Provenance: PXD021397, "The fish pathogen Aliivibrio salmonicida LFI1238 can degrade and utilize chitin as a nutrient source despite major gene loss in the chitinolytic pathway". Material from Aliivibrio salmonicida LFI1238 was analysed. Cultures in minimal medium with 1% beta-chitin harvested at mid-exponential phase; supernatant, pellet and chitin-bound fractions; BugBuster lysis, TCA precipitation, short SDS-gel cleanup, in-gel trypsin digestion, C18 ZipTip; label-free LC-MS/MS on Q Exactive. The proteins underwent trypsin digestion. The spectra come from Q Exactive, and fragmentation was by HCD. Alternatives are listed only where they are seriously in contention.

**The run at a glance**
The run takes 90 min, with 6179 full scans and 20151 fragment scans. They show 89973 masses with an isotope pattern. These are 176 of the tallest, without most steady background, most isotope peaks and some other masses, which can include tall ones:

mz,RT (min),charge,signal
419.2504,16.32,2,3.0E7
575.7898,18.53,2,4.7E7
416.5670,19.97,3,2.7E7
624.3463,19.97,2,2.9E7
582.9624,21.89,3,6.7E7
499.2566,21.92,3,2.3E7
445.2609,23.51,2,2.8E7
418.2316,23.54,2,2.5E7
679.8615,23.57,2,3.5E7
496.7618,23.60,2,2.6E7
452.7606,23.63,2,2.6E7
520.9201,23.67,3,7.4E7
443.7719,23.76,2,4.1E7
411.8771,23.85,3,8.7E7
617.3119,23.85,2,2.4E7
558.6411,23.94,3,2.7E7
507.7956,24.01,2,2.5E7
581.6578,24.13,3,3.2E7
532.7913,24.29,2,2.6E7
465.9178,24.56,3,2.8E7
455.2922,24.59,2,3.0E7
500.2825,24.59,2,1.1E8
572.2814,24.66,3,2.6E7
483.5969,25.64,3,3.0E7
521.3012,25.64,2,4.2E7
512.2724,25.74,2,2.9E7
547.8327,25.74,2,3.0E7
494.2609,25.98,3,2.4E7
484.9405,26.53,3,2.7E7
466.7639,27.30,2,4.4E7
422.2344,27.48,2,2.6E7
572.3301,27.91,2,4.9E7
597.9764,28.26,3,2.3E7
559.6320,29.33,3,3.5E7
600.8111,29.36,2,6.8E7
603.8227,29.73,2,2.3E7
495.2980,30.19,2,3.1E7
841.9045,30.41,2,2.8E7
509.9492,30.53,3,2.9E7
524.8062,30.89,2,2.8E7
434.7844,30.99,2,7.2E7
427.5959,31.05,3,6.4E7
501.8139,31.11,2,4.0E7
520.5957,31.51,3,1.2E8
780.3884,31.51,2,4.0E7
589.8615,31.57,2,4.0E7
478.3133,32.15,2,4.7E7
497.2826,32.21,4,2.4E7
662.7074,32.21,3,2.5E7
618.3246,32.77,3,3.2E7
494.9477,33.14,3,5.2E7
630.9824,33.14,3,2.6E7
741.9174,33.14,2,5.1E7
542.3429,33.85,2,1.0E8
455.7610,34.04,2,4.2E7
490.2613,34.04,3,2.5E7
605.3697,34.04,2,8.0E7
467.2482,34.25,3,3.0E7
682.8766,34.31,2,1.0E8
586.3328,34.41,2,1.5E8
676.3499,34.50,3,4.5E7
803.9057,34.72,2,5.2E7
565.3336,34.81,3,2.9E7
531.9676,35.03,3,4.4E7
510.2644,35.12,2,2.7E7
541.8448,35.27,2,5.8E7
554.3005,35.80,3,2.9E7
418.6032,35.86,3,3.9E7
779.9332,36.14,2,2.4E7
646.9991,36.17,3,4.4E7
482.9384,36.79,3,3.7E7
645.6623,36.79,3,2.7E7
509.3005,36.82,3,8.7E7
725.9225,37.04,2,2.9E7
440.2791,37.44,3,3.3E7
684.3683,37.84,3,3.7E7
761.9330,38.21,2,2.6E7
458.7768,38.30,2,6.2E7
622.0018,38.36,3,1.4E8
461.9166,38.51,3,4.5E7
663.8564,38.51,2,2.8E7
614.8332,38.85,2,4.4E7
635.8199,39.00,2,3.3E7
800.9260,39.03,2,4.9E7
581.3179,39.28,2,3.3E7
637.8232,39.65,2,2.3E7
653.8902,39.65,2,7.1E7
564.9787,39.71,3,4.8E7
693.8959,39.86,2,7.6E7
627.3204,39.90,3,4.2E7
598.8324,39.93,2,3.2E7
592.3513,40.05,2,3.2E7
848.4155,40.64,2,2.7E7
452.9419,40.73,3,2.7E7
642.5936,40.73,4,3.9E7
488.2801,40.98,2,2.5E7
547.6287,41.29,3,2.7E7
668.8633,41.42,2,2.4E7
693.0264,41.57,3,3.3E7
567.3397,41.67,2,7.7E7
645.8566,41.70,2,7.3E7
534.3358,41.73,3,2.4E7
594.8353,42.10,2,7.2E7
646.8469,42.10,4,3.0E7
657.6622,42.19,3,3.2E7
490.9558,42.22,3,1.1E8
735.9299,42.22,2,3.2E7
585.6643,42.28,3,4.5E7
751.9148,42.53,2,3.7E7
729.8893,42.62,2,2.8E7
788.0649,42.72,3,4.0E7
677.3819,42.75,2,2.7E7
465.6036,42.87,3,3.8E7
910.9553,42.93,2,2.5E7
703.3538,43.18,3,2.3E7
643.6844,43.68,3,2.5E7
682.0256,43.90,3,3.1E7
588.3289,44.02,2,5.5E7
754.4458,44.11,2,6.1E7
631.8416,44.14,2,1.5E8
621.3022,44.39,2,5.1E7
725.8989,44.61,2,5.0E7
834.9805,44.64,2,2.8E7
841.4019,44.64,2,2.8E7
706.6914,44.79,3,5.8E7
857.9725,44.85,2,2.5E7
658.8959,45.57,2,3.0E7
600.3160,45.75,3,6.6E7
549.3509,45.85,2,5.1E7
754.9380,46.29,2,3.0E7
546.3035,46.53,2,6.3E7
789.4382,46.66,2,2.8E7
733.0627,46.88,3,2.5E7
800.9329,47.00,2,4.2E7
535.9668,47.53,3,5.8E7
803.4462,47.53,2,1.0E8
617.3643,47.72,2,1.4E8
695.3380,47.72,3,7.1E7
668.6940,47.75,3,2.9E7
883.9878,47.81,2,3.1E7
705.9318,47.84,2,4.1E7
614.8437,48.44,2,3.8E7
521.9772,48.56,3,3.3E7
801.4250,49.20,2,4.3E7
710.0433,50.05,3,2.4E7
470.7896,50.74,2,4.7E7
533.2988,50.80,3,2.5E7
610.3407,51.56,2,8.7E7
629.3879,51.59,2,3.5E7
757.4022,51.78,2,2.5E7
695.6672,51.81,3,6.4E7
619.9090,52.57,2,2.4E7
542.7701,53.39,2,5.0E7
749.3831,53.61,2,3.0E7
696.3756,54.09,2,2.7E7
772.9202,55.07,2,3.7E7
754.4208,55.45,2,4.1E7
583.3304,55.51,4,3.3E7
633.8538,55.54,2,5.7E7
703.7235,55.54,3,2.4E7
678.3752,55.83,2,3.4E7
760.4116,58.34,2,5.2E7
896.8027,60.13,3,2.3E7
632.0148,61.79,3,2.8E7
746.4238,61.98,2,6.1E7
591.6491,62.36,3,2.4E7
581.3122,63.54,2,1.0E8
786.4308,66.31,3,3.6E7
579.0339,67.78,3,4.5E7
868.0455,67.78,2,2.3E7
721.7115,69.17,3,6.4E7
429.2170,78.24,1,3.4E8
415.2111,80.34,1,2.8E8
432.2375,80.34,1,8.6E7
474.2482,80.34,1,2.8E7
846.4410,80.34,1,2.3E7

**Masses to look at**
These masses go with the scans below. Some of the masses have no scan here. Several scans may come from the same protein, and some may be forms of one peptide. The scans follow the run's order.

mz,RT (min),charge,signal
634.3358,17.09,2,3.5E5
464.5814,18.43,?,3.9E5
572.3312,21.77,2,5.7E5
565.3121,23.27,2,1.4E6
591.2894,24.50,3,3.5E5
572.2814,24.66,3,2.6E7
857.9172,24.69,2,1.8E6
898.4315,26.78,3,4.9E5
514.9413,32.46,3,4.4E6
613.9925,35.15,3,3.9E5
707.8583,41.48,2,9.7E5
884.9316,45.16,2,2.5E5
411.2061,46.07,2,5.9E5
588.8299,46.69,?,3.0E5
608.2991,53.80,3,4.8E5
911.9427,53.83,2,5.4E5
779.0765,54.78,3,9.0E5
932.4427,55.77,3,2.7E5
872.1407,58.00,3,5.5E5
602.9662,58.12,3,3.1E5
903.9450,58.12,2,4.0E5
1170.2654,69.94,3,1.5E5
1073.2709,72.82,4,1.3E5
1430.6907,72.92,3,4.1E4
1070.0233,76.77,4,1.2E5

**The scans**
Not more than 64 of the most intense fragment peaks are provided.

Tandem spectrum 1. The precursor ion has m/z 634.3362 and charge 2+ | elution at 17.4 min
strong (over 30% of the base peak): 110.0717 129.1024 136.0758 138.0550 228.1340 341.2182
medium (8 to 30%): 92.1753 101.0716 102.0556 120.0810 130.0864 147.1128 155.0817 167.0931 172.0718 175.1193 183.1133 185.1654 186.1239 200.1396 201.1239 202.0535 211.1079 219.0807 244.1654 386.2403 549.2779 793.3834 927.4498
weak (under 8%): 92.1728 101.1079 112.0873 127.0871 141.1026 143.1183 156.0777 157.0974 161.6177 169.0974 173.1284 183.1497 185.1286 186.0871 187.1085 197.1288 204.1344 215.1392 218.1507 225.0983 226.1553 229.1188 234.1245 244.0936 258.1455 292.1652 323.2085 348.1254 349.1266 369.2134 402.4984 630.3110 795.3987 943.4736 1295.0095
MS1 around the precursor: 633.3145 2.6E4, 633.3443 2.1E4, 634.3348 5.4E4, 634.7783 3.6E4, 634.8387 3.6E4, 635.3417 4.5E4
Putative peptide: LNIDQNAGTPPK
ID confidence: 90%
Annotation: imm Q (101.0716), imm K (101.1079), y1-H2O (129.1024), y1-NH3 (130.0864), y1 (147.1128), a2 (200.1396), b2-NH3 (211.1079), y2-H2O (226.1553), b2 (228.1340), y2 (244.1654), b3-H2O (323.2085), b3 (341.2182), y8-NH3 (795.3987), b9 (927.4498)

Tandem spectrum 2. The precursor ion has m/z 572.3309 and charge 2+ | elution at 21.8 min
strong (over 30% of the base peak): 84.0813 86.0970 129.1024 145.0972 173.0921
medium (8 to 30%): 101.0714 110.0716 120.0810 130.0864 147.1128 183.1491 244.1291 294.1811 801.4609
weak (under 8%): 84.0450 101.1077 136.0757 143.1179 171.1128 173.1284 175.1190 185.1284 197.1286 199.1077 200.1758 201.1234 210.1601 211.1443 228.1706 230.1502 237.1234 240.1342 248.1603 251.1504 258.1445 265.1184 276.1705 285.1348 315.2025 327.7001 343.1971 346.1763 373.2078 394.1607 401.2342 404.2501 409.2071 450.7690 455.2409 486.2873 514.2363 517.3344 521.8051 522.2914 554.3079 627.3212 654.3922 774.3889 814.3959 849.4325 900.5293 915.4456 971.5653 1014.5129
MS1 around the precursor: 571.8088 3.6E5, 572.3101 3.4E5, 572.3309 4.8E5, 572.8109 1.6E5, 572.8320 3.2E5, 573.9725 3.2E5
Putative peptide: TAAVFHLGVTK
ID confidence: 99%
Annotation: imm K-NH3 (84.0813), imm L/I (86.0970), imm K (101.1077), imm H (110.0716), imm F (120.0810), y1-H2O (129.1024), y1-NH3 (130.0864), internal AV-CO (143.1179), a2 (145.0972), y1 (147.1128), internal AV (171.1128), b2 (173.0921), internal VT-CO (173.1284), internal VT (201.1234), y2-H2O (230.1502), internal GVT-H2O (240.1342), b3 (244.1291), y2 (248.1603), internal HL (251.1504), internal GVT (258.1445), internal FH (285.1348), a4 (315.2025), y6^2 (327.7001), b4 (343.1971), y7^2 (401.2342), y4 (404.2501), y8^2 (450.7690), internal AVFH (455.2409), y9^2 (486.2873), y5 (517.3344), y10^2 (521.8051), b6 (627.3212), y6 (654.3922), y7 (801.4609), y8 (900.5293), y9 (971.5653)
Probably co-isolated: KVTYEIDFK, 2+, precursor 571.81. Ions: b2 (228.1706), y2 (294.1811), y3 (409.2071), y4 (522.2914), y6 (814.3959), b7 (849.4325), y7 (915.4456), y8 (1014.5129)

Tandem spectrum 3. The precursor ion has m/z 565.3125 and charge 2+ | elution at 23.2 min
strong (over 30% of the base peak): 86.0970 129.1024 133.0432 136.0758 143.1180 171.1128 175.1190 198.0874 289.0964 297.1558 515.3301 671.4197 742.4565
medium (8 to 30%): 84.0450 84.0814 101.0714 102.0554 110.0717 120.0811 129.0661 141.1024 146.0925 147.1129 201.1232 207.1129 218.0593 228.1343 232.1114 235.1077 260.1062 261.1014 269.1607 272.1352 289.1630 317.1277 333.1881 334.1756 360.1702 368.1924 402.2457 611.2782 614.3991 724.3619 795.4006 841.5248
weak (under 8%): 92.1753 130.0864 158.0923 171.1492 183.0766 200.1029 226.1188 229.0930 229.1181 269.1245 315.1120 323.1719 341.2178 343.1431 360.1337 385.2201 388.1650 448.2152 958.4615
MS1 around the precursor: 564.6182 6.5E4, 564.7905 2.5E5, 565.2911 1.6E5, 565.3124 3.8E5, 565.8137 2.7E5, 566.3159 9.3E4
Putative peptide: AGC(cam)VAGVIINR
ID confidence: 99%
Annotation: imm L/I (86.0970), a2 (101.0714), b2 (129.0661), imm C(cam) (133.0432), y1-NH3 (158.0923), y1 (175.1190), internal VAG (228.1343), a3 (261.1014), y2-NH3 (272.1352), b3 (289.0964), y2 (289.1630), internal GC(cam)V (317.1277), internal IIN (341.2178), a4 (360.1702), y3-NH3 (385.2201), b4 (388.1650), y3 (402.2457), y4 (515.3301), y5 (614.3991), y6 (671.4197), y7 (742.4565), y8 (841.5248)

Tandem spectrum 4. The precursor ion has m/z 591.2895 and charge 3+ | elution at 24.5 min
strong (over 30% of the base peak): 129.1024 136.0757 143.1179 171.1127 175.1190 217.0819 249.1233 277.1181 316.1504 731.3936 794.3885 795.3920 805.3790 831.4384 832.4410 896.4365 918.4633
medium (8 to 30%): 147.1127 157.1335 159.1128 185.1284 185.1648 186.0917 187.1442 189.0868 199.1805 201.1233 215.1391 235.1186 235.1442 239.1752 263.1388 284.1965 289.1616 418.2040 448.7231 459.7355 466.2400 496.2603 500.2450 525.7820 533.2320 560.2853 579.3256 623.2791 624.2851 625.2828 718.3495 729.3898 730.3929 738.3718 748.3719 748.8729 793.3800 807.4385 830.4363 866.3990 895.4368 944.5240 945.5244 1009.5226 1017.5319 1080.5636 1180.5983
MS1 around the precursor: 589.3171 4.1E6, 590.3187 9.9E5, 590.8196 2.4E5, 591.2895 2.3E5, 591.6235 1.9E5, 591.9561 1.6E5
Putative peptide: FESEVYVLSK(cam)DEGGR
ID confidence: 90%
Annotation: imm Y (136.0757), y1 (175.1190), a2 (249.1233), b2 (277.1181), y3 (289.1616), internal SEV (316.1504), y4 (418.2040), y8^2 (459.7355), y5 (533.2320), y6 (718.3495), y13^2 (748.3719), y13^2 iso1 (748.8729), y7 (805.3790), y8 (918.4633), y9 (1017.5319), y10 (1180.5983)

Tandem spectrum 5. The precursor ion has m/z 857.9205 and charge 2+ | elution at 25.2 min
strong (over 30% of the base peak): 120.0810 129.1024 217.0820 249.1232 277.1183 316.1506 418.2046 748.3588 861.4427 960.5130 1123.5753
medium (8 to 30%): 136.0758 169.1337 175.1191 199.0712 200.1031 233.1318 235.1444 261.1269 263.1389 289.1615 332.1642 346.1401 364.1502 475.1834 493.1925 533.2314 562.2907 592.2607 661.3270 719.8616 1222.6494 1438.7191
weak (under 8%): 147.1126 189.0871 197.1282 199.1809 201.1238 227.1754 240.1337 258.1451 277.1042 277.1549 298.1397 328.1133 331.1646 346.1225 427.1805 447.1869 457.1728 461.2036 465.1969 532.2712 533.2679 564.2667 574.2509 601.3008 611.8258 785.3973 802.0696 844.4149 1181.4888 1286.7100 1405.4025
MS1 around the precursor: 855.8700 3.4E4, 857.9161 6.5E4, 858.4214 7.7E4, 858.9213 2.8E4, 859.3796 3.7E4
Compared with scan 4, the neutral mass is about 57.02 Da lighter. The peaks in common include that scan's b2, y1, y3, y4 and y5. Shifted by that mass: scan 4's y6 to 661.3270, y7 to 748.3588, y8 to 861.4427, y9 to 960.5130, y10 to 1123.5753.
Putative peptide: FESEVYVLSKDEGGR
ID confidence: 99%
Annotation: imm F (120.0810), imm Y (136.0758), y1 (175.1191), internal ES-CO (189.0871), internal ES-H2O (199.0712), internal LS (201.1238), internal ES (217.0820), internal VY-CO (235.1444), a2 (249.1232), internal VY (263.1389), b2 (277.1183), y3 (289.1615), internal SEV-H2O (298.1397), internal SEV (316.1506), internal ESE-H2O (328.1133), internal ESE (346.1225), b3-H2O (346.1401), b3 (364.1502), y4 (418.2046), a4 (465.1969), b4-H2O (475.1834), b4 (493.1925), y5 (533.2314), y10^2 (562.2907), a5 (564.2667), b5-H2O (574.2509), b5 (592.2607), y11^2 (611.8258), y6 (661.3270), y13^2 (719.8616), y7 (748.3588), y8-NH3 (844.4149), y8 (861.4427), y9 (960.5130), y10 (1123.5753), y11 (1222.6494), y13 (1438.7191)

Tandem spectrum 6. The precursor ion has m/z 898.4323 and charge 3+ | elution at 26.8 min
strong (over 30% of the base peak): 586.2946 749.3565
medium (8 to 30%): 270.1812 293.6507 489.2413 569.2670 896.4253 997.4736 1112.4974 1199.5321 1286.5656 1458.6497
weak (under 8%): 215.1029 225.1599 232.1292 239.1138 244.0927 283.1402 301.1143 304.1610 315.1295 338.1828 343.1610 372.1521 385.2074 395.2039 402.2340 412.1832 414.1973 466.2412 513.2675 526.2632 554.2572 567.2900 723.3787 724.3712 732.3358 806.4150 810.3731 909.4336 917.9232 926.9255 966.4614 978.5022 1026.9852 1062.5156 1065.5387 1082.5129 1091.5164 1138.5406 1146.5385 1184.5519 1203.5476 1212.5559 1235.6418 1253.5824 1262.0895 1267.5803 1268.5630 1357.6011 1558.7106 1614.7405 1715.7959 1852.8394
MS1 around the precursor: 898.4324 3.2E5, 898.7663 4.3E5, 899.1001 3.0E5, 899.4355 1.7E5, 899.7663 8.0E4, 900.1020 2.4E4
Putative peptide: AVVDQGATVHTGVTASSDTFYPGQER
ID confidence: 99%
Annotation: internal VD (215.1029), internal HT (239.1138), internal DQ (244.0927), b3 (270.1812), internal PGQ (283.1402), y5^2 (293.6507), internal DQG (301.1143), y2 (304.1610), internal GQE (315.1295), internal TVH (338.1828), internal VDQ (343.1610), internal DQGA (372.1521), b4 (385.2074), internal VHTG (395.2039), internal TFY (412.1832), y4 (489.2413), b5 (513.2675), y5-NH3 (569.2670), y5 (586.2946), y6-NH3 (732.3358), y6 (749.3565), y7 (896.4253), y17-H2O^2 (917.9232), y17^2 (926.9255), b10 (978.5022), y8 (997.4736), y19^2 (1026.9852), y9 (1112.4974), y22-NH3^2 (1146.5385), y10 (1199.5321), y23-H2O^2 (1203.5476), y23^2 (1212.5559), b13 (1235.6418), y24-NH3^2 (1253.5824), y24^2 (1262.0895), y11-H2O (1268.5630), y11 (1286.5656), y12 (1357.6011), y13 (1458.6497), y15 (1614.7405), y16 (1715.7959), y17 (1852.8394)

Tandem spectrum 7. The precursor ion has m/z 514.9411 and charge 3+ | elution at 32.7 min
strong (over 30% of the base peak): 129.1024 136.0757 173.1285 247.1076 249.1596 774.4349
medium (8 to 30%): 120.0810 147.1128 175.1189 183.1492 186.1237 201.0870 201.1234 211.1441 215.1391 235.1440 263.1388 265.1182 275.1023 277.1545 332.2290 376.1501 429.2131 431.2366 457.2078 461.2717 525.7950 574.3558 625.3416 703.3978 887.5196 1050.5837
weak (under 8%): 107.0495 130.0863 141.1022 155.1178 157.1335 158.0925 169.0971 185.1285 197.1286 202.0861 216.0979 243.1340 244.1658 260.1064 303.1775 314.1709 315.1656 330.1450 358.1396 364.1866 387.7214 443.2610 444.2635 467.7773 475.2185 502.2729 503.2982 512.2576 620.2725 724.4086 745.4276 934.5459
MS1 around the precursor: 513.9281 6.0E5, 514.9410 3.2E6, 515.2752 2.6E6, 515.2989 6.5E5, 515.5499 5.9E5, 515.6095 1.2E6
Putative peptide: EYTVYLAELEGKK
ID confidence: 99%
Annotation: y1-H2O (129.1024), y1-NH3 (130.0863), imm Y (136.0757), y1 (147.1128), a2 (265.1182), b2-H2O (275.1023), internal LAE (314.1709), internal EGK (315.1656), y3 (332.2290), internal YTV (364.1866), b3-H2O (376.1501), y7^2 (387.7214), y4-H2O (443.2610), y8^2 (444.2635), y4 (461.2717), b4-H2O (475.2185), y9^2 (525.7950), y5 (574.3558), y6 (703.3978), y7 (774.4349), y8 (887.5196), y9 (1050.5837)

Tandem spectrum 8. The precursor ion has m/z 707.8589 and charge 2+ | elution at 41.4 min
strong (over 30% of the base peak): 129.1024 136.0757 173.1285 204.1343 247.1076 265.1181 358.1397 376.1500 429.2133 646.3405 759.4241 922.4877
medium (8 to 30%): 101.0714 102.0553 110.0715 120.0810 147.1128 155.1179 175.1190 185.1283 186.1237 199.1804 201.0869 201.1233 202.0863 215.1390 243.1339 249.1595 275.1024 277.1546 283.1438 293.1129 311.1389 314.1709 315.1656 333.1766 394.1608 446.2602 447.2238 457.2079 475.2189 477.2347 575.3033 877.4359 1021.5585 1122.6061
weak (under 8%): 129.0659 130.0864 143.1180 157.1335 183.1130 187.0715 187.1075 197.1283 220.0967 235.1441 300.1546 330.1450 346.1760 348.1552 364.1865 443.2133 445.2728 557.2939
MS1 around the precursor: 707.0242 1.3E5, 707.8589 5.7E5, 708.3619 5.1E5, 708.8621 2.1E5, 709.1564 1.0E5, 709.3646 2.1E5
Against scan 7, the neutral mass is about 128.10 Da lighter. The peaks in common include that scan's y1. Moved by the same mass: that scan's y3 to 204.1343 (y2 here), y4 to 333.1766 (y3 here), y5 to 446.2602 (y4 here), y6 to 575.3033 (y5 here), y7 to 646.3405 (y6 here).
Putative peptide: EYTVYLAELEGK
ID confidence: 99%
Annotation: a1 (102.0553), y1-H2O (129.1024), y1-NH3 (130.0864), imm Y (136.0757), y1 (147.1128), internal LA-CO (157.1335), internal TV-CO (173.1285), internal TV-H2O (183.1130), internal LA (185.1283), y2-H2O (186.1237), internal EG (187.0715), y2-NH3 (187.1075), internal AE (201.0869), internal TV (201.1233), y2 (204.1343), internal EL-CO (215.1390), internal EL (243.1339), internal YL-CO (249.1595), a2 (265.1181), b2-H2O (275.1024), internal YL (277.1546), b2 (293.1129), internal LEG (300.1546), internal LAE (314.1709), y3-H2O (315.1656), y3 (333.1766), internal YTV-H2O (346.1760), internal YTV (364.1865), b3-H2O (376.1500), b3 (394.1608), internal AELE (443.2133), y4 (446.2602), b4-H2O (475.2189), internal YLAE (477.2347), y5-H2O (557.2939), y5 (575.3033), y6 (646.3405), y7 (759.4241), y8 (922.4877), y9 (1021.5585), y10 (1122.6061)

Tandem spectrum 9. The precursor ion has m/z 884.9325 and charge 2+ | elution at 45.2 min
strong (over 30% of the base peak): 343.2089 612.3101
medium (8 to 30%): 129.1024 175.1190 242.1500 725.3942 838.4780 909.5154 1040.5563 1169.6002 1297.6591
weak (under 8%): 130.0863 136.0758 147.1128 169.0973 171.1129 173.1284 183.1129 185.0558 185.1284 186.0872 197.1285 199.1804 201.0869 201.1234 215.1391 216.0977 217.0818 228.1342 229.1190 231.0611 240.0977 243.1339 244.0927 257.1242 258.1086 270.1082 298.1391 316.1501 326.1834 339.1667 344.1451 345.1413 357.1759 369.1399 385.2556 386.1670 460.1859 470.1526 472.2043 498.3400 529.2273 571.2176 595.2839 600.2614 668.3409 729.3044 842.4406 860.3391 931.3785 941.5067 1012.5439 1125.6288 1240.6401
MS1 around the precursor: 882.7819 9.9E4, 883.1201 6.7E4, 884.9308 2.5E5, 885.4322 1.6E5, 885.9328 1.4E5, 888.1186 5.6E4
Putative peptide: DDLQGAEMAIIPGDPAR
ID confidence: 99%
Annotation: internal PA (169.0973), y1 (175.1190), internal AI (185.1284), internal QG (186.0872), internal AE (201.0869), internal DL (229.1190), b2 (231.0611), internal GAE-H2O (240.0977), internal LQ (242.1500), internal QGA (257.1242), internal GAE (258.1086), internal PGD (270.1082), a3 (316.1501), y3-NH3 (326.1834), y3 (343.2089), b3 (344.1451), internal DLQ (357.1759), internal QGAE (386.1670), b4 (472.2043), b5 (529.2273), y6-NH3 (595.2839), b6 (600.2614), y6 (612.3101), y7 (725.3942), b7 (729.3044), y8 (838.4780), b8 (860.3391), y9 (909.5154), b9 (931.3785), y10 (1040.5563), y11 (1169.6002), y12 (1240.6401), y13 (1297.6591)
Probably co-isolated: SLSEQVLAVNDDLPIR, 2+, precursor 884.98. Ions: b2 (201.1234), y3 (385.2556), y4 (498.3400), y7 (842.4406), y8 (941.5067), y9 (1012.5439), y10 (1125.6288)

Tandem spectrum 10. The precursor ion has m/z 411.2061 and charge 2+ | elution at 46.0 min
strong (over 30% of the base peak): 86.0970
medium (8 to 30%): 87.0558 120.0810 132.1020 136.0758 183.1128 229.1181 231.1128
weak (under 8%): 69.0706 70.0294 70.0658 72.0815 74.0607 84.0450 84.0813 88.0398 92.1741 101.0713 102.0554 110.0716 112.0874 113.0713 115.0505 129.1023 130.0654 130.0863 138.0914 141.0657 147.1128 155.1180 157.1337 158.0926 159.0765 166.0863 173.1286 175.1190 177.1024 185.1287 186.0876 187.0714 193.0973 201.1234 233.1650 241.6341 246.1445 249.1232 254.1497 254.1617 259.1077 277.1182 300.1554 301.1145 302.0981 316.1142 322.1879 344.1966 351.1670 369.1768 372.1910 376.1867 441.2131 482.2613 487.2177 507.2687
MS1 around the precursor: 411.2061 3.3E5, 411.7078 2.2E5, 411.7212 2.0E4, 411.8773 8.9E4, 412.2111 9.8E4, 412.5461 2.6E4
Putative peptide: not identified

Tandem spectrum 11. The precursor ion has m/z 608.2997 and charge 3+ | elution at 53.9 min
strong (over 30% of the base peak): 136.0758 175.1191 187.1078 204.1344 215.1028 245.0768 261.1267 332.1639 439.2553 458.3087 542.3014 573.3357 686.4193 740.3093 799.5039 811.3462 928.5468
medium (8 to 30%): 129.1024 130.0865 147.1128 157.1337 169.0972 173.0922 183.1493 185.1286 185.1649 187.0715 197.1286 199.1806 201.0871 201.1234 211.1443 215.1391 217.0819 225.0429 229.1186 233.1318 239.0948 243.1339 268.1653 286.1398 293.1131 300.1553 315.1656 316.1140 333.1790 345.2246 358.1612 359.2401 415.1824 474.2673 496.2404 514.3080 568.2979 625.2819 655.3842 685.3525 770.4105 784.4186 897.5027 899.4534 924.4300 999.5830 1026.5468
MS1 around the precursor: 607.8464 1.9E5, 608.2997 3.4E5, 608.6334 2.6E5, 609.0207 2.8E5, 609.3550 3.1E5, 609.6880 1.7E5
Putative peptide: M(ox)IAPILDEIADEYEGK
ID confidence: 99%
Annotation: y1-H2O (129.1024), y1-NH3 (130.0865), imm Y (136.0758), y1 (147.1128), y2-NH3 (187.1078), b2-CH4SO (197.1286), y2 (204.1344), a2 (233.1318), b2 (261.1267), b3-CH4SO (268.1653), y3-H2O (315.1656), internal ADE (316.1140), b3 (332.1639), y3 (333.1790), internal LDE (358.1612), internal PILD (439.2553), y4 (496.2404), a5 (514.3080), b5 (542.3014), internal PILDE (568.2979), y5 (625.2819), b6 (655.3842), y6 (740.3093), b7 (770.4105), y7 (811.3462), b8 (899.4534), y8 (924.4300)
Probably co-isolated: LADKQEVLELIDVIAR, 3+, precursor 609.02. Ions: y1 (175.1191), b2 (185.1286), b3 (300.1553), y3 (359.2401), y4 (458.3087), y5 (573.3357), b6 (685.3525), y6 (686.4193), b7 (784.4186), y7 (799.5039), b8 (897.5027), y8 (928.5468), b9 (1026.5468)

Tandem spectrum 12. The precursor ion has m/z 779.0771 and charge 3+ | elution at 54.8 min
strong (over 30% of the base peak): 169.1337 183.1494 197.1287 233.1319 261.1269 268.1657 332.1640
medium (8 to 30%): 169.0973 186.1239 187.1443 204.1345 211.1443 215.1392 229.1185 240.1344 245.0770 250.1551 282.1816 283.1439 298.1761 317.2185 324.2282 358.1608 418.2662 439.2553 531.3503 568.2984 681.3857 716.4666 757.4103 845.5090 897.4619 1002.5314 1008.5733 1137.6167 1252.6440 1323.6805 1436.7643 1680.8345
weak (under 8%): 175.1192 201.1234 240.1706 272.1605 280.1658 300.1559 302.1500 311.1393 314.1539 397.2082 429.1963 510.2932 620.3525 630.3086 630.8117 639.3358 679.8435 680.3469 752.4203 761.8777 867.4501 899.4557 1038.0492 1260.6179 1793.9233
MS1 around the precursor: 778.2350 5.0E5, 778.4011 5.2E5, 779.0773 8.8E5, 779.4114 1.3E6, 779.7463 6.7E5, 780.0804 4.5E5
Against scan 11, the neutral mass is about 512.33 Da heavier. Recurring here: that scan's b2, b3, b8 and y2. Moved by the same mass: scan 11's y3 to 845.5090 (y8 here), y4 to 1008.5733 (y9 here), y5 to 1137.6167 (y10 here), y6 to 1252.6440 (y11 here), y7 to 1323.6805 (y12 here).
Putative peptide: M(ox)IAPILDEIADEYEGKLTIGK
ID confidence: 99%
Annotation: internal AP (169.0973), internal PI-CO (183.1494), y2-H2O (186.1239), internal LT-CO (187.1443), b2-CH4SO (197.1287), y4-NH3^2 (201.1234), y2 (204.1345), internal PI (211.1443), internal LT (215.1392), internal LD (229.1185), a2 (233.1319), internal DE (245.0770), b2 (261.1269), b3-CH4SO (268.1657), internal TIG (272.1605), internal IAP (282.1816), internal IAD (300.1559), b3-H2O (314.1539), y3 (317.2185), internal PIL (324.2282), b3 (332.1640), internal LDE (358.1608), y4 (418.2662), internal DEIA (429.1963), internal PILD (439.2553), y5 (531.3503), internal PILDE (568.2984), internal PILDEI (681.3857), y7 (716.4666), y8 (845.5090), y16^2 (897.4619), b8 (899.4557), y18^2 (1002.5314), y9 (1008.5733), y19^2 (1038.0492), y10 (1137.6167), y11 (1252.6440), y12 (1323.6805), y13 (1436.7643), y15 (1680.8345), y16 (1793.9233)

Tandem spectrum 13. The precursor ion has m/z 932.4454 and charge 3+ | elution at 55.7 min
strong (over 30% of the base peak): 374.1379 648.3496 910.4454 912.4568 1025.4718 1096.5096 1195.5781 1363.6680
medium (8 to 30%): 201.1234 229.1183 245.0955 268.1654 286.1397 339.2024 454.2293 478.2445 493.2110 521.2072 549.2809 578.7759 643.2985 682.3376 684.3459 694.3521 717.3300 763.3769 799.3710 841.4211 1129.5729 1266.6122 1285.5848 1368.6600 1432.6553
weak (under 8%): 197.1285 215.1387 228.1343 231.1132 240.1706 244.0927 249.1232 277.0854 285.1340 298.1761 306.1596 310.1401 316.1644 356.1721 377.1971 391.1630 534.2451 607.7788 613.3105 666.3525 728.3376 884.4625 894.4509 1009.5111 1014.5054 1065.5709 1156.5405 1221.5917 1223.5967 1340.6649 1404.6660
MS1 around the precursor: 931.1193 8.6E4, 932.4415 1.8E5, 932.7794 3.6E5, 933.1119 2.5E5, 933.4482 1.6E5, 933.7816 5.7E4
Putative peptide: LDGASLHFAPM(ox)EFPAVADFDVATAMR
ID confidence: 99%
Annotation: a2 (201.1234), b2 (229.1183), y4-NH3^2 (231.1132), internal DGA (244.0927), internal PM(ox) (245.0955), internal PAV (268.1654), internal M(ox)E (277.0854), internal HF (285.1340), b3 (286.1397), y2 (306.1596), y6-NH3^2 (316.1644), internal PAVA (339.2024), internal HFA (356.1721), internal PM(ox)E (374.1379), y3 (377.1971), internal PAVAD (454.2293), y4 (478.2445), internal PM(ox)EF (521.2072), y5 (549.2809), b11^2 (578.7759), b12^2 (643.2985), y6 (648.3496), a7 (666.3525), y13^2 (682.3376), b7 (694.3521), y7 (763.3769), b8 (841.4211), a9 (884.4625), b9-H2O (894.4509), y8 (910.4454), b9 (912.4568), b10 (1009.5111), y9 (1025.4718), y10 (1096.5096), b11 (1156.5405), y11 (1195.5781), b12-CH4SO (1221.5917), y12 (1266.6122), b12 (1285.5848), y13 (1363.6680), b13-CH4SO (1368.6600), a13 (1404.6660), b13 (1432.6553)

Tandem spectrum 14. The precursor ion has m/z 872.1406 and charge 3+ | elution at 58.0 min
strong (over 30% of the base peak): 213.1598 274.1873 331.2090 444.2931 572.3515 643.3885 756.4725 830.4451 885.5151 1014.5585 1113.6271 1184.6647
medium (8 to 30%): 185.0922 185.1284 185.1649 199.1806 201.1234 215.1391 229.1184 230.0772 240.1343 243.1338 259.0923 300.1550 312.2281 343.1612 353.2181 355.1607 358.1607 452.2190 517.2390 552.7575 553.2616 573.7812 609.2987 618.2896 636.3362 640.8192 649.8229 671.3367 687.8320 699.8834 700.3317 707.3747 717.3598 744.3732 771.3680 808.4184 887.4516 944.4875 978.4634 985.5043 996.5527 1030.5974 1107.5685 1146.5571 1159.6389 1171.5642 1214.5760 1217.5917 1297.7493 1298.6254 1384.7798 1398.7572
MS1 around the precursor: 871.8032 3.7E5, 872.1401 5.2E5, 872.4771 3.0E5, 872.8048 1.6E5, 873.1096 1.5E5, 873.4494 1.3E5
Putative peptide: IVVC(cam)STGIGGPSTSIAVEELAQLGVR with an M+1 precursor
ID confidence: 99%
Annotation: internal PS (185.0922), internal IA (185.1284), a2 (185.1649), internal SI (201.1234), b2 (213.1598), internal EL-CO (215.1391), internal VE (229.1184), internal EL (243.1338), internal EE (259.0923), y2 (274.1873), internal AVE (300.1550), b3 (312.2281), y3 (331.2090), internal GPST (343.1612), internal VEE (358.1607), y4 (444.2931), y5 (572.3515), y6 (643.3885), b7 (717.3598), y7 (756.4725), b8 (830.4451), y8 (885.5151), b10 (944.4875), y9-H2O (996.5527), y9 (1014.5585), y10 (1113.6271), y11 (1184.6647), y12 (1297.7493), y13 (1384.7798)

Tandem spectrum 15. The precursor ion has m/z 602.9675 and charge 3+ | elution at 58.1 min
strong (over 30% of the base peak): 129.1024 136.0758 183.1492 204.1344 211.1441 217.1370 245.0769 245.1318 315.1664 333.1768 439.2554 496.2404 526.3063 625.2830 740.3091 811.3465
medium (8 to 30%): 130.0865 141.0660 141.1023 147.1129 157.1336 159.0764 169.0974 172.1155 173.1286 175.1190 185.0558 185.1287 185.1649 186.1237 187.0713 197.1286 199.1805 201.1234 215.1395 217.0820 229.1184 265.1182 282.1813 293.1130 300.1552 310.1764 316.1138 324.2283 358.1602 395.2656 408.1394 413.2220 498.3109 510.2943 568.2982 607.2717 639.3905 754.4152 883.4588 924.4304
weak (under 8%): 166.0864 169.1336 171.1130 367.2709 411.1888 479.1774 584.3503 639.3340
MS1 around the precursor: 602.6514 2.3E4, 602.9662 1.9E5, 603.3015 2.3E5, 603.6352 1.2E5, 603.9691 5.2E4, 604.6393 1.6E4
Relative to scan 11, the neutral mass is about 16.00 Da lighter. Shared peaks include scan 11's y1, y2, y3, y4, y5, y6, y7 and y8. Shifted by that mass: scan 11's b2 to 245.1318, b5 to 526.3063, b6 to 639.3905, b7 to 754.4152, b8 to 883.4588.
Putative peptide: MIAPILDEIADEYEGK
ID confidence: 99%
Annotation: y1-H2O (129.1024), y1-NH3 (130.0865), imm Y (136.0758), internal AP-CO (141.1023), y1 (147.1129), internal IA-CO (157.1336), internal AD-CO (159.0764), internal AP (169.0974), internal PI-CO (183.1492), internal IA (185.1287), y2-H2O (186.1237), internal AD (187.0713), internal LD-CO (201.1234), y2 (204.1344), internal PI (211.1441), internal DE-CO (217.0820), a2 (217.1370), internal LD (229.1184), internal DE (245.0769), b2 (245.1318), internal EY-CO (265.1182), internal IAP (282.1813), internal EY (293.1130), internal IAD (300.1552), y3-H2O (315.1664), internal ADE (316.1138), internal PIL (324.2283), y3 (333.1768), internal LDE (358.1602), internal IAPI (395.2656), internal DEY (408.1394), b4 (413.2220), internal PILD (439.2554), internal ADEY (479.1774), y4 (496.2404), a5 (498.3109), b5 (526.3063), internal PILDE (568.2982), y5-H2O (607.2717), y5 (625.2830), b6 (639.3905), y6 (740.3091), b7 (754.4152), y7 (811.3465), b8 (883.4588), y8 (924.4304)

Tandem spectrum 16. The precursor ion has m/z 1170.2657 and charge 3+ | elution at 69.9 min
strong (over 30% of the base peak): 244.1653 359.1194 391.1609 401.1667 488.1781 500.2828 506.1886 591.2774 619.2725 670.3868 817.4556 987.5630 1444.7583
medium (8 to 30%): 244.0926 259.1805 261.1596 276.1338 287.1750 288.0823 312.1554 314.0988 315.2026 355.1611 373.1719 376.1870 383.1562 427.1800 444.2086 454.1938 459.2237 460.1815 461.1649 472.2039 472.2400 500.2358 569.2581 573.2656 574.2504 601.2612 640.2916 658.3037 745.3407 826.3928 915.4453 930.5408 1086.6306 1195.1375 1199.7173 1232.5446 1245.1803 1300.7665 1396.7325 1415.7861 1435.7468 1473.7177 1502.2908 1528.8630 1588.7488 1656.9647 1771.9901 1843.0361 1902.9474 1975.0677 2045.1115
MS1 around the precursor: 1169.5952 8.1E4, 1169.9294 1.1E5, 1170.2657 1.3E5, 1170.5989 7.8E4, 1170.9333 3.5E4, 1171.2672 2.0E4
Putative peptide: not identified

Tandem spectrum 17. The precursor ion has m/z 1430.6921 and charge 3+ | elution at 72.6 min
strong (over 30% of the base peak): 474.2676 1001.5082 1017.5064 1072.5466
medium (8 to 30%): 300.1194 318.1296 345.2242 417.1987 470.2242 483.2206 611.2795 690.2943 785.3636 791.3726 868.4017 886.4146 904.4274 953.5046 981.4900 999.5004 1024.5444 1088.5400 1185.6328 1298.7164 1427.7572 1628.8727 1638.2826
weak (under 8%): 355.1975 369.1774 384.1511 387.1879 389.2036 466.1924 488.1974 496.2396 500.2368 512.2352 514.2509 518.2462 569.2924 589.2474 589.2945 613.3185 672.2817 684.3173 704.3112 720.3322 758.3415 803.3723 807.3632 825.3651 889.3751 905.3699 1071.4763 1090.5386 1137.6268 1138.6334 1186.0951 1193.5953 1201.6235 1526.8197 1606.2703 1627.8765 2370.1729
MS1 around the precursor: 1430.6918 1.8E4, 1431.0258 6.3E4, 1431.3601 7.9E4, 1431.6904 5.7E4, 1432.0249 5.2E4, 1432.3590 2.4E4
Putative peptide: TTDVTGDITLPEGVEMVM(ox)PGDNVQM(ox)TVELIAPIAMDEGLR
ID confidence: 35%
Alternatives: TTDVTGDITLPEGVEM(ox)VMPGDNVQM(ox)TVELIAPIAMDEGLR - 30%; TTDVTGDITLPEGVEM(ox)VM(ox)PGDNVQMTVELIAPIAMDEGLR - 20%
Localization is not certain.
Annotation for the first candidate: b3-H2O (300.1194), b3 (318.1296), y3 (345.2242), internal PGDN (384.1511), y7-H2O^2 (387.1879), a4 (389.2036), b4 (417.1987), y4 (474.2676), internal PGDNV (483.2206), b5-H2O (500.2368), internal PEGVE (512.2352), b5 (518.2462), y5 (589.2945), internal PGDNVQ (611.2795), b7-H2O (672.2817), b7 (690.2943), y6 (720.3322), b8-H2O (785.3636), y7 (791.3726), b8 (803.3723), b9-H2O (886.4146), b9 (904.4274), b10-H2O (999.5004), y9 (1001.5082), b10 (1017.5064), y10 (1072.5466), y11 (1185.6328), y12 (1298.7164), y13 (1427.7572), y14 (1526.8197), y15 (1627.8765)

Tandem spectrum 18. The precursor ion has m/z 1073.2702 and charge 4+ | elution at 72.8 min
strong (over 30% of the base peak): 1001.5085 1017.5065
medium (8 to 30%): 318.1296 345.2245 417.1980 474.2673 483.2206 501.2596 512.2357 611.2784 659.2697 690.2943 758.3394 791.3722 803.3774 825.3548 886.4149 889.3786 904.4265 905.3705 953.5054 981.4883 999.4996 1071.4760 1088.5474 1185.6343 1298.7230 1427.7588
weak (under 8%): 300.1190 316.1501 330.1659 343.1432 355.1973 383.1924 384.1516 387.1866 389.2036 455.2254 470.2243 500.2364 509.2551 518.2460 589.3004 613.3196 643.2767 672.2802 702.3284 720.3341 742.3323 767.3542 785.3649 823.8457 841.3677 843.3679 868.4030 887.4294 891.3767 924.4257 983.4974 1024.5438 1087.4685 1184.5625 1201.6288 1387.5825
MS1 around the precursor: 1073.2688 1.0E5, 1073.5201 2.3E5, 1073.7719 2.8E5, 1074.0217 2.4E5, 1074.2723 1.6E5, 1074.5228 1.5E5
Putative peptide: TTDVTGDITLPEGVEM(ox)VM(ox)PGDNVQMTVELIAPIAMDEGLR
ID confidence: 30%
Alternatives: TTDVTGDITLPEGVEM(ox)VMPGDNVQM(ox)TVELIAPIAMDEGLR - 30%; TTDVTGDITLPEGVEMVM(ox)PGDNVQM(ox)TVELIAPIAMDEGLR - 25%
Localization is not certain.
Annotation for the first candidate: b3-H2O (300.1190), internal TDV (316.1501), b3 (318.1296), internal DIT (330.1659), y3 (345.2245), internal PEGV (383.1924), internal PGDN (384.1516), y7-H2O^2 (387.1866), a4 (389.2036), b4 (417.1980), y4 (474.2673), internal PGDNV (483.2206), b5-H2O (500.2364), y9^2 (501.2596), internal PEGVE (512.2357), b5 (518.2460), y5 (589.3004), internal PGDNVQ (611.2784), internal PEGVEM(ox) (659.2697), b7-H2O (672.2802), b7 (690.2943), y6-H2O (702.3284), y6 (720.3341), b8-H2O (785.3649), y7 (791.3722), b8 (803.3774), b9-H2O (886.4149), y8-NH3 (887.4294), b9 (904.4265), y9-H2O (983.4974), b10-H2O (999.4996), y9 (1001.5085), b10 (1017.5065), y11 (1185.6343), y12 (1298.7230), y13 (1427.7588)

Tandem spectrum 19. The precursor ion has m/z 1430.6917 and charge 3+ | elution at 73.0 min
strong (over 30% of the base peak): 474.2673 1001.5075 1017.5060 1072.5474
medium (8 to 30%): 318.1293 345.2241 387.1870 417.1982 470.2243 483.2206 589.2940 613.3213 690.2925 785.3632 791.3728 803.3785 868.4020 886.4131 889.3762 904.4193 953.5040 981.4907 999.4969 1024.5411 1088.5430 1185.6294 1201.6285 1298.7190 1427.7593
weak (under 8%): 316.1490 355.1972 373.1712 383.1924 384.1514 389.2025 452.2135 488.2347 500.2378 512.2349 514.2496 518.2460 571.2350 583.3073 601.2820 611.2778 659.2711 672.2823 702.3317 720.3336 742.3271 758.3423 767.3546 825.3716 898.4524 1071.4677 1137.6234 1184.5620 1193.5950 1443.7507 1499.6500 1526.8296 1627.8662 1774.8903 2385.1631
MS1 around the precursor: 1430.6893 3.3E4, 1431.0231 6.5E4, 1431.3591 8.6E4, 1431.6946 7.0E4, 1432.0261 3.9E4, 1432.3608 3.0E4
Putative peptide: TTDVTGDITLPEGVEMVM(ox)PGDNVQM(ox)TVELIAPIAMDEGLR
ID confidence: 50%
Alternatives: TTDVTGDITLPEGVEM(ox)VMPGDNVQM(ox)TVELIAPIAMDEGLR - 45%
Localization is not certain.
Annotation for the first candidate: internal TDV (316.1490), b3 (318.1293), y3 (345.2241), internal DVTG (373.1712), internal PEGV (383.1924), internal PGDN (384.1514), y7-H2O^2 (387.1870), a4 (389.2025), b4 (417.1982), y4 (474.2673), internal PGDNV (483.2206), b5-H2O (500.2378), internal PEGVE (512.2349), b5 (518.2460), y5 (589.2940), internal PGDNVQ (611.2778), b7-H2O (672.2823), b7 (690.2925), y6-H2O (702.3317), y6 (720.3336), b8-H2O (785.3632), y7 (791.3728), b8 (803.3785), b9-H2O (886.4131), b9 (904.4193), b10-H2O (999.4969), y9 (1001.5075), b10 (1017.5060), y10 (1072.5474), y11 (1185.6294), y12 (1298.7190), y13 (1427.7593), y14 (1526.8296), y15 (1627.8662), y16 (1774.8903), y22 (2385.1631)

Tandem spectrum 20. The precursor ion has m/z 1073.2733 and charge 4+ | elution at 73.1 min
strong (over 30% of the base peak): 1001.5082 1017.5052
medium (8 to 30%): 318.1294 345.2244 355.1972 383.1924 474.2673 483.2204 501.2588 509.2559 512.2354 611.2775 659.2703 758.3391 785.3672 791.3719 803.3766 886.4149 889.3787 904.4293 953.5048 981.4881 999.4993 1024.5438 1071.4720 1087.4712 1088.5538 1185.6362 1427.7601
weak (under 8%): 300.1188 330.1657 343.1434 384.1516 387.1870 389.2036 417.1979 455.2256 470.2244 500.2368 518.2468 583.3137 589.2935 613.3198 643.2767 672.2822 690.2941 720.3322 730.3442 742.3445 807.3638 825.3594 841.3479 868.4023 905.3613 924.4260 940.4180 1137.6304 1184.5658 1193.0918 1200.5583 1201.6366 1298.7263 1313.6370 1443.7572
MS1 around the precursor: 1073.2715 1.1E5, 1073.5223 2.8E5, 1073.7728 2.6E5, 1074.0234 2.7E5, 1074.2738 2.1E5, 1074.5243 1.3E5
Putative peptide: TTDVTGDITLPEGVEMVM(ox)PGDNVQM(ox)TVELIAPIAMDEGLR
ID confidence: 40%
Alternatives: TTDVTGDITLPEGVEM(ox)VMPGDNVQM(ox)TVELIAPIAMDEGLR - 40%; TTDVTGDITLPEGVEM(ox)VM(ox)PGDNVQMTVELIAPIAMDEGLR - 5%
Localization is not certain.
Annotation for the first candidate: b3-H2O (300.1188), b3 (318.1294), internal DIT (330.1657), y3 (345.2244), internal PEGV (383.1924), internal PGDN (384.1516), y7-H2O^2 (387.1870), a4 (389.2036), b4 (417.1979), y4 (474.2673), internal PGDNV (483.2204), b5-H2O (500.2368), y9^2 (501.2588), internal PEGVE (512.2354), b5 (518.2468), y5 (589.2935), internal PGDNVQ (611.2775), internal PEGVEM (643.2767), b7-H2O (672.2822), b7 (690.2941), y6 (720.3322), b8-H2O (785.3672), y7 (791.3719), b8 (803.3766), b9-H2O (886.4149), b9 (904.4293), b10-H2O (999.4993), y9 (1001.5082), b10 (1017.5052), y11 (1185.6362), y22^2 (1193.0918), y13 (1427.7601)

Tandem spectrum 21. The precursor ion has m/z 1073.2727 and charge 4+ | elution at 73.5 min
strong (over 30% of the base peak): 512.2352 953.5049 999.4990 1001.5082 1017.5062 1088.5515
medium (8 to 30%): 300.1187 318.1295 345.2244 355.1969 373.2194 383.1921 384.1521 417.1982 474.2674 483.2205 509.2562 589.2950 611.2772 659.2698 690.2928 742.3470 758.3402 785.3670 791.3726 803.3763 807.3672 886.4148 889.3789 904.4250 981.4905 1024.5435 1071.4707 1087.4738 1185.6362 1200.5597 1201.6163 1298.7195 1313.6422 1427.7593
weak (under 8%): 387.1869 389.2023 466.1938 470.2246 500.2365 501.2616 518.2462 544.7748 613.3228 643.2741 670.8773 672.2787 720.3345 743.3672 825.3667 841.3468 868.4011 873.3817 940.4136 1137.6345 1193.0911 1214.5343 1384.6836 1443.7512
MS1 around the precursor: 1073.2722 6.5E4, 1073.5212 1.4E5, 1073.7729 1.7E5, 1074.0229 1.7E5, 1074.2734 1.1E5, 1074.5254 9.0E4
Putative peptide: TTDVTGDITLPEGVEMVM(ox)PGDNVQM(ox)TVELIAPIAMDEGLR
ID confidence: 40%
Alternatives: TTDVTGDITLPEGVEM(ox)VMPGDNVQM(ox)TVELIAPIAMDEGLR - 40%; TTDVTGDITLPEGVEM(ox)VM(ox)PGDNVQMTVELIAPIAMDEGLR - 5%
Localization is not certain.
Annotation for the first candidate: b3-H2O (300.1187), b3 (318.1295), y3 (345.2244), internal PEGV (383.1921), internal PGDN (384.1521), y7-H2O^2 (387.1869), a4 (389.2023), b4 (417.1982), y4 (474.2674), internal PGDNV (483.2205), b5-H2O (500.2365), y9^2 (501.2616), internal PEGVE (512.2352), b5 (518.2462), y5 (589.2950), internal PGDNVQ (611.2772), internal PEGVEM (643.2741), b7-H2O (672.2787), b7 (690.2928), y6 (720.3345), b8-H2O (785.3670), y7 (791.3726), b8 (803.3763), b9-H2O (886.4148), b9 (904.4250), b10-H2O (999.4990), y9 (1001.5082), b10 (1017.5062), y11 (1185.6362), y22^2 (1193.0911), y12 (1298.7195), y13 (1427.7593)

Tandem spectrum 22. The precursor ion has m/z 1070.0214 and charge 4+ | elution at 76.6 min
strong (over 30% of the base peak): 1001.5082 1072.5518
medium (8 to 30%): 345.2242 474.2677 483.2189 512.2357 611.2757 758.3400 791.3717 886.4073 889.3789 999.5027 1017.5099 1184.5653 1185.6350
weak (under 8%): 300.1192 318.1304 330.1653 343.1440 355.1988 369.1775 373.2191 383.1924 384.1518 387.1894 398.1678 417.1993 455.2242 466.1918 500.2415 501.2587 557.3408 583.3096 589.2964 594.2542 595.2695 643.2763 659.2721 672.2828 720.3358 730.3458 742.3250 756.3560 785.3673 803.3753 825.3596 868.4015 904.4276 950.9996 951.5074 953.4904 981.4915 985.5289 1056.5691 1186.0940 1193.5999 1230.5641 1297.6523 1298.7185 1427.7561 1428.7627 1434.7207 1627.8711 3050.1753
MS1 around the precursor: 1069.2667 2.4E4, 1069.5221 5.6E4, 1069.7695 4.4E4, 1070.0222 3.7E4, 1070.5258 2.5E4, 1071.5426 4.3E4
Putative peptide: TTDVTGDITLPEGVEMVM(ox)PGDNVQMTVELIAPIAMDEGLR with an M+3 precursor
ID confidence: 25%
Alternatives: TTDVTGDITLPEGVEM(ox)VMPGDNVQMTVELIAPIAMDEGLR with an M+3 precursor - 20%; TTDVTGDITLPEGVEMVMPGDN(deam)VQM(ox)TVELIAPIAMDEGLR with an M+2 precursor - 20%; TTDVTGDITLPEGVEMVMPGDNVQM(ox)TVELIAPIAMDEGLR with an M+3 precursor - 20%
Annotation for the first candidate: b3-H2O (300.1192), b3 (318.1304), internal DIT (330.1653), y3 (345.2242), internal PEGV (383.1924), internal PGDN (384.1518), y7-H2O^2 (387.1894), b4 (417.1993), y4 (474.2677), internal PGDNV (483.2189), b5-H2O (500.2415), y9^2 (501.2587), internal PEGVE (512.2357), y5 (589.2964), internal PGDNVQ (611.2757), internal PEGVEM (643.2763), b7-H2O (672.2828), y6 (720.3358), b8-H2O (785.3673), y7 (791.3717), b8 (803.3753), b9-H2O (886.4073), b9 (904.4276), b10-H2O (999.5027), y9 (1001.5082), b10 (1017.5099), y10 (1072.5518), y11 (1185.6350), y12 (1298.7185), y13 (1427.7561), y13 iso1 (1428.7627), y15 (1627.8711)

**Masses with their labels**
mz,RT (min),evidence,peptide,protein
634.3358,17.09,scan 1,LNIDQNAGTPPK,trxA
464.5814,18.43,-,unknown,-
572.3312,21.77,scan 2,TAAVFHLGVTK,udp
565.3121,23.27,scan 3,AGC(cam)VAGVIINR,udp
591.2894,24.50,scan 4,FESEVYVLSK(cam)DEGGR,tuf
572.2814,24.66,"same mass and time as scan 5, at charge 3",FESEVYVLSKDEGGR,tuf
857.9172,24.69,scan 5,FESEVYVLSKDEGGR,tuf
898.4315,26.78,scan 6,AVVDQGATVHTGVTASSDTFYPGQER,udp
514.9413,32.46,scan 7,EYTVYLAELEGKK,udp
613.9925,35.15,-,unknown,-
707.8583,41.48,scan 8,EYTVYLAELEGK,udp
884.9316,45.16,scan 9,DDLQGAEMAIIPGDPAR,udp
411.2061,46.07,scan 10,unknown,-
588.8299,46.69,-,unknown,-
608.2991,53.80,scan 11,M(ox)IAPILDEIADEYEGK,trxA
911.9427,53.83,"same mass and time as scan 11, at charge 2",M(ox)IAPILDEIADEYEGK,trxA
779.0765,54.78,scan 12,M(ox)IAPILDEIADEYEGKLTIGK,trxA
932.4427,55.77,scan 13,LDGASLHFAPM(ox)EFPAVADFDVATAMR,udp
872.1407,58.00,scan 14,IVVC(cam)STGIGGPSTSIAVEELAQLGVR with an M+1 precursor,udp
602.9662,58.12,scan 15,MIAPILDEIADEYEGK,trxA
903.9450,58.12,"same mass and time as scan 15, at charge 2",MIAPILDEIADEYEGK,trxA
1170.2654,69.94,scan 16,unknown,-
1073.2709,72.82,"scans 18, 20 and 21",TTDVTGDITLPEGVEMVM(ox)PGDNVQM(ox)TVELIAPIAMDEGLR (site uncertain),tuf
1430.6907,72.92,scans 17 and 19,TTDVTGDITLPEGVEMVM(ox)PGDNVQM(ox)TVELIAPIAMDEGLR (site uncertain),tuf
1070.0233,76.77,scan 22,TTDVTGDITLPEGVEMVM(ox)PGDNVQMTVELIAPIAMDEGLR with an M+3 precursor (modification uncertain),tuf

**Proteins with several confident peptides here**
- Scans 1, 11, 12 and 15: 3 peptides of Thioredoxin (trxA, B6EPA5). These scans cover residues 38-70 of its 108 residues.
- Scans 2, 3, 6, 7, 8, 9, 13 and 14: 8 peptides of Uridine phosphorylase (udp, B6ENM3). These scans cover residues 2-29, 48-86, 115-140, 142-167 and 212-222 of its 252 residues.
- Scans 4, 5, 17, 18, 19, 20, 21 and 22: 2 peptides of Elongation factor Tu (tuf, B6ENS0). These scans cover residues 305-319 and 335-374 of its 394 residues.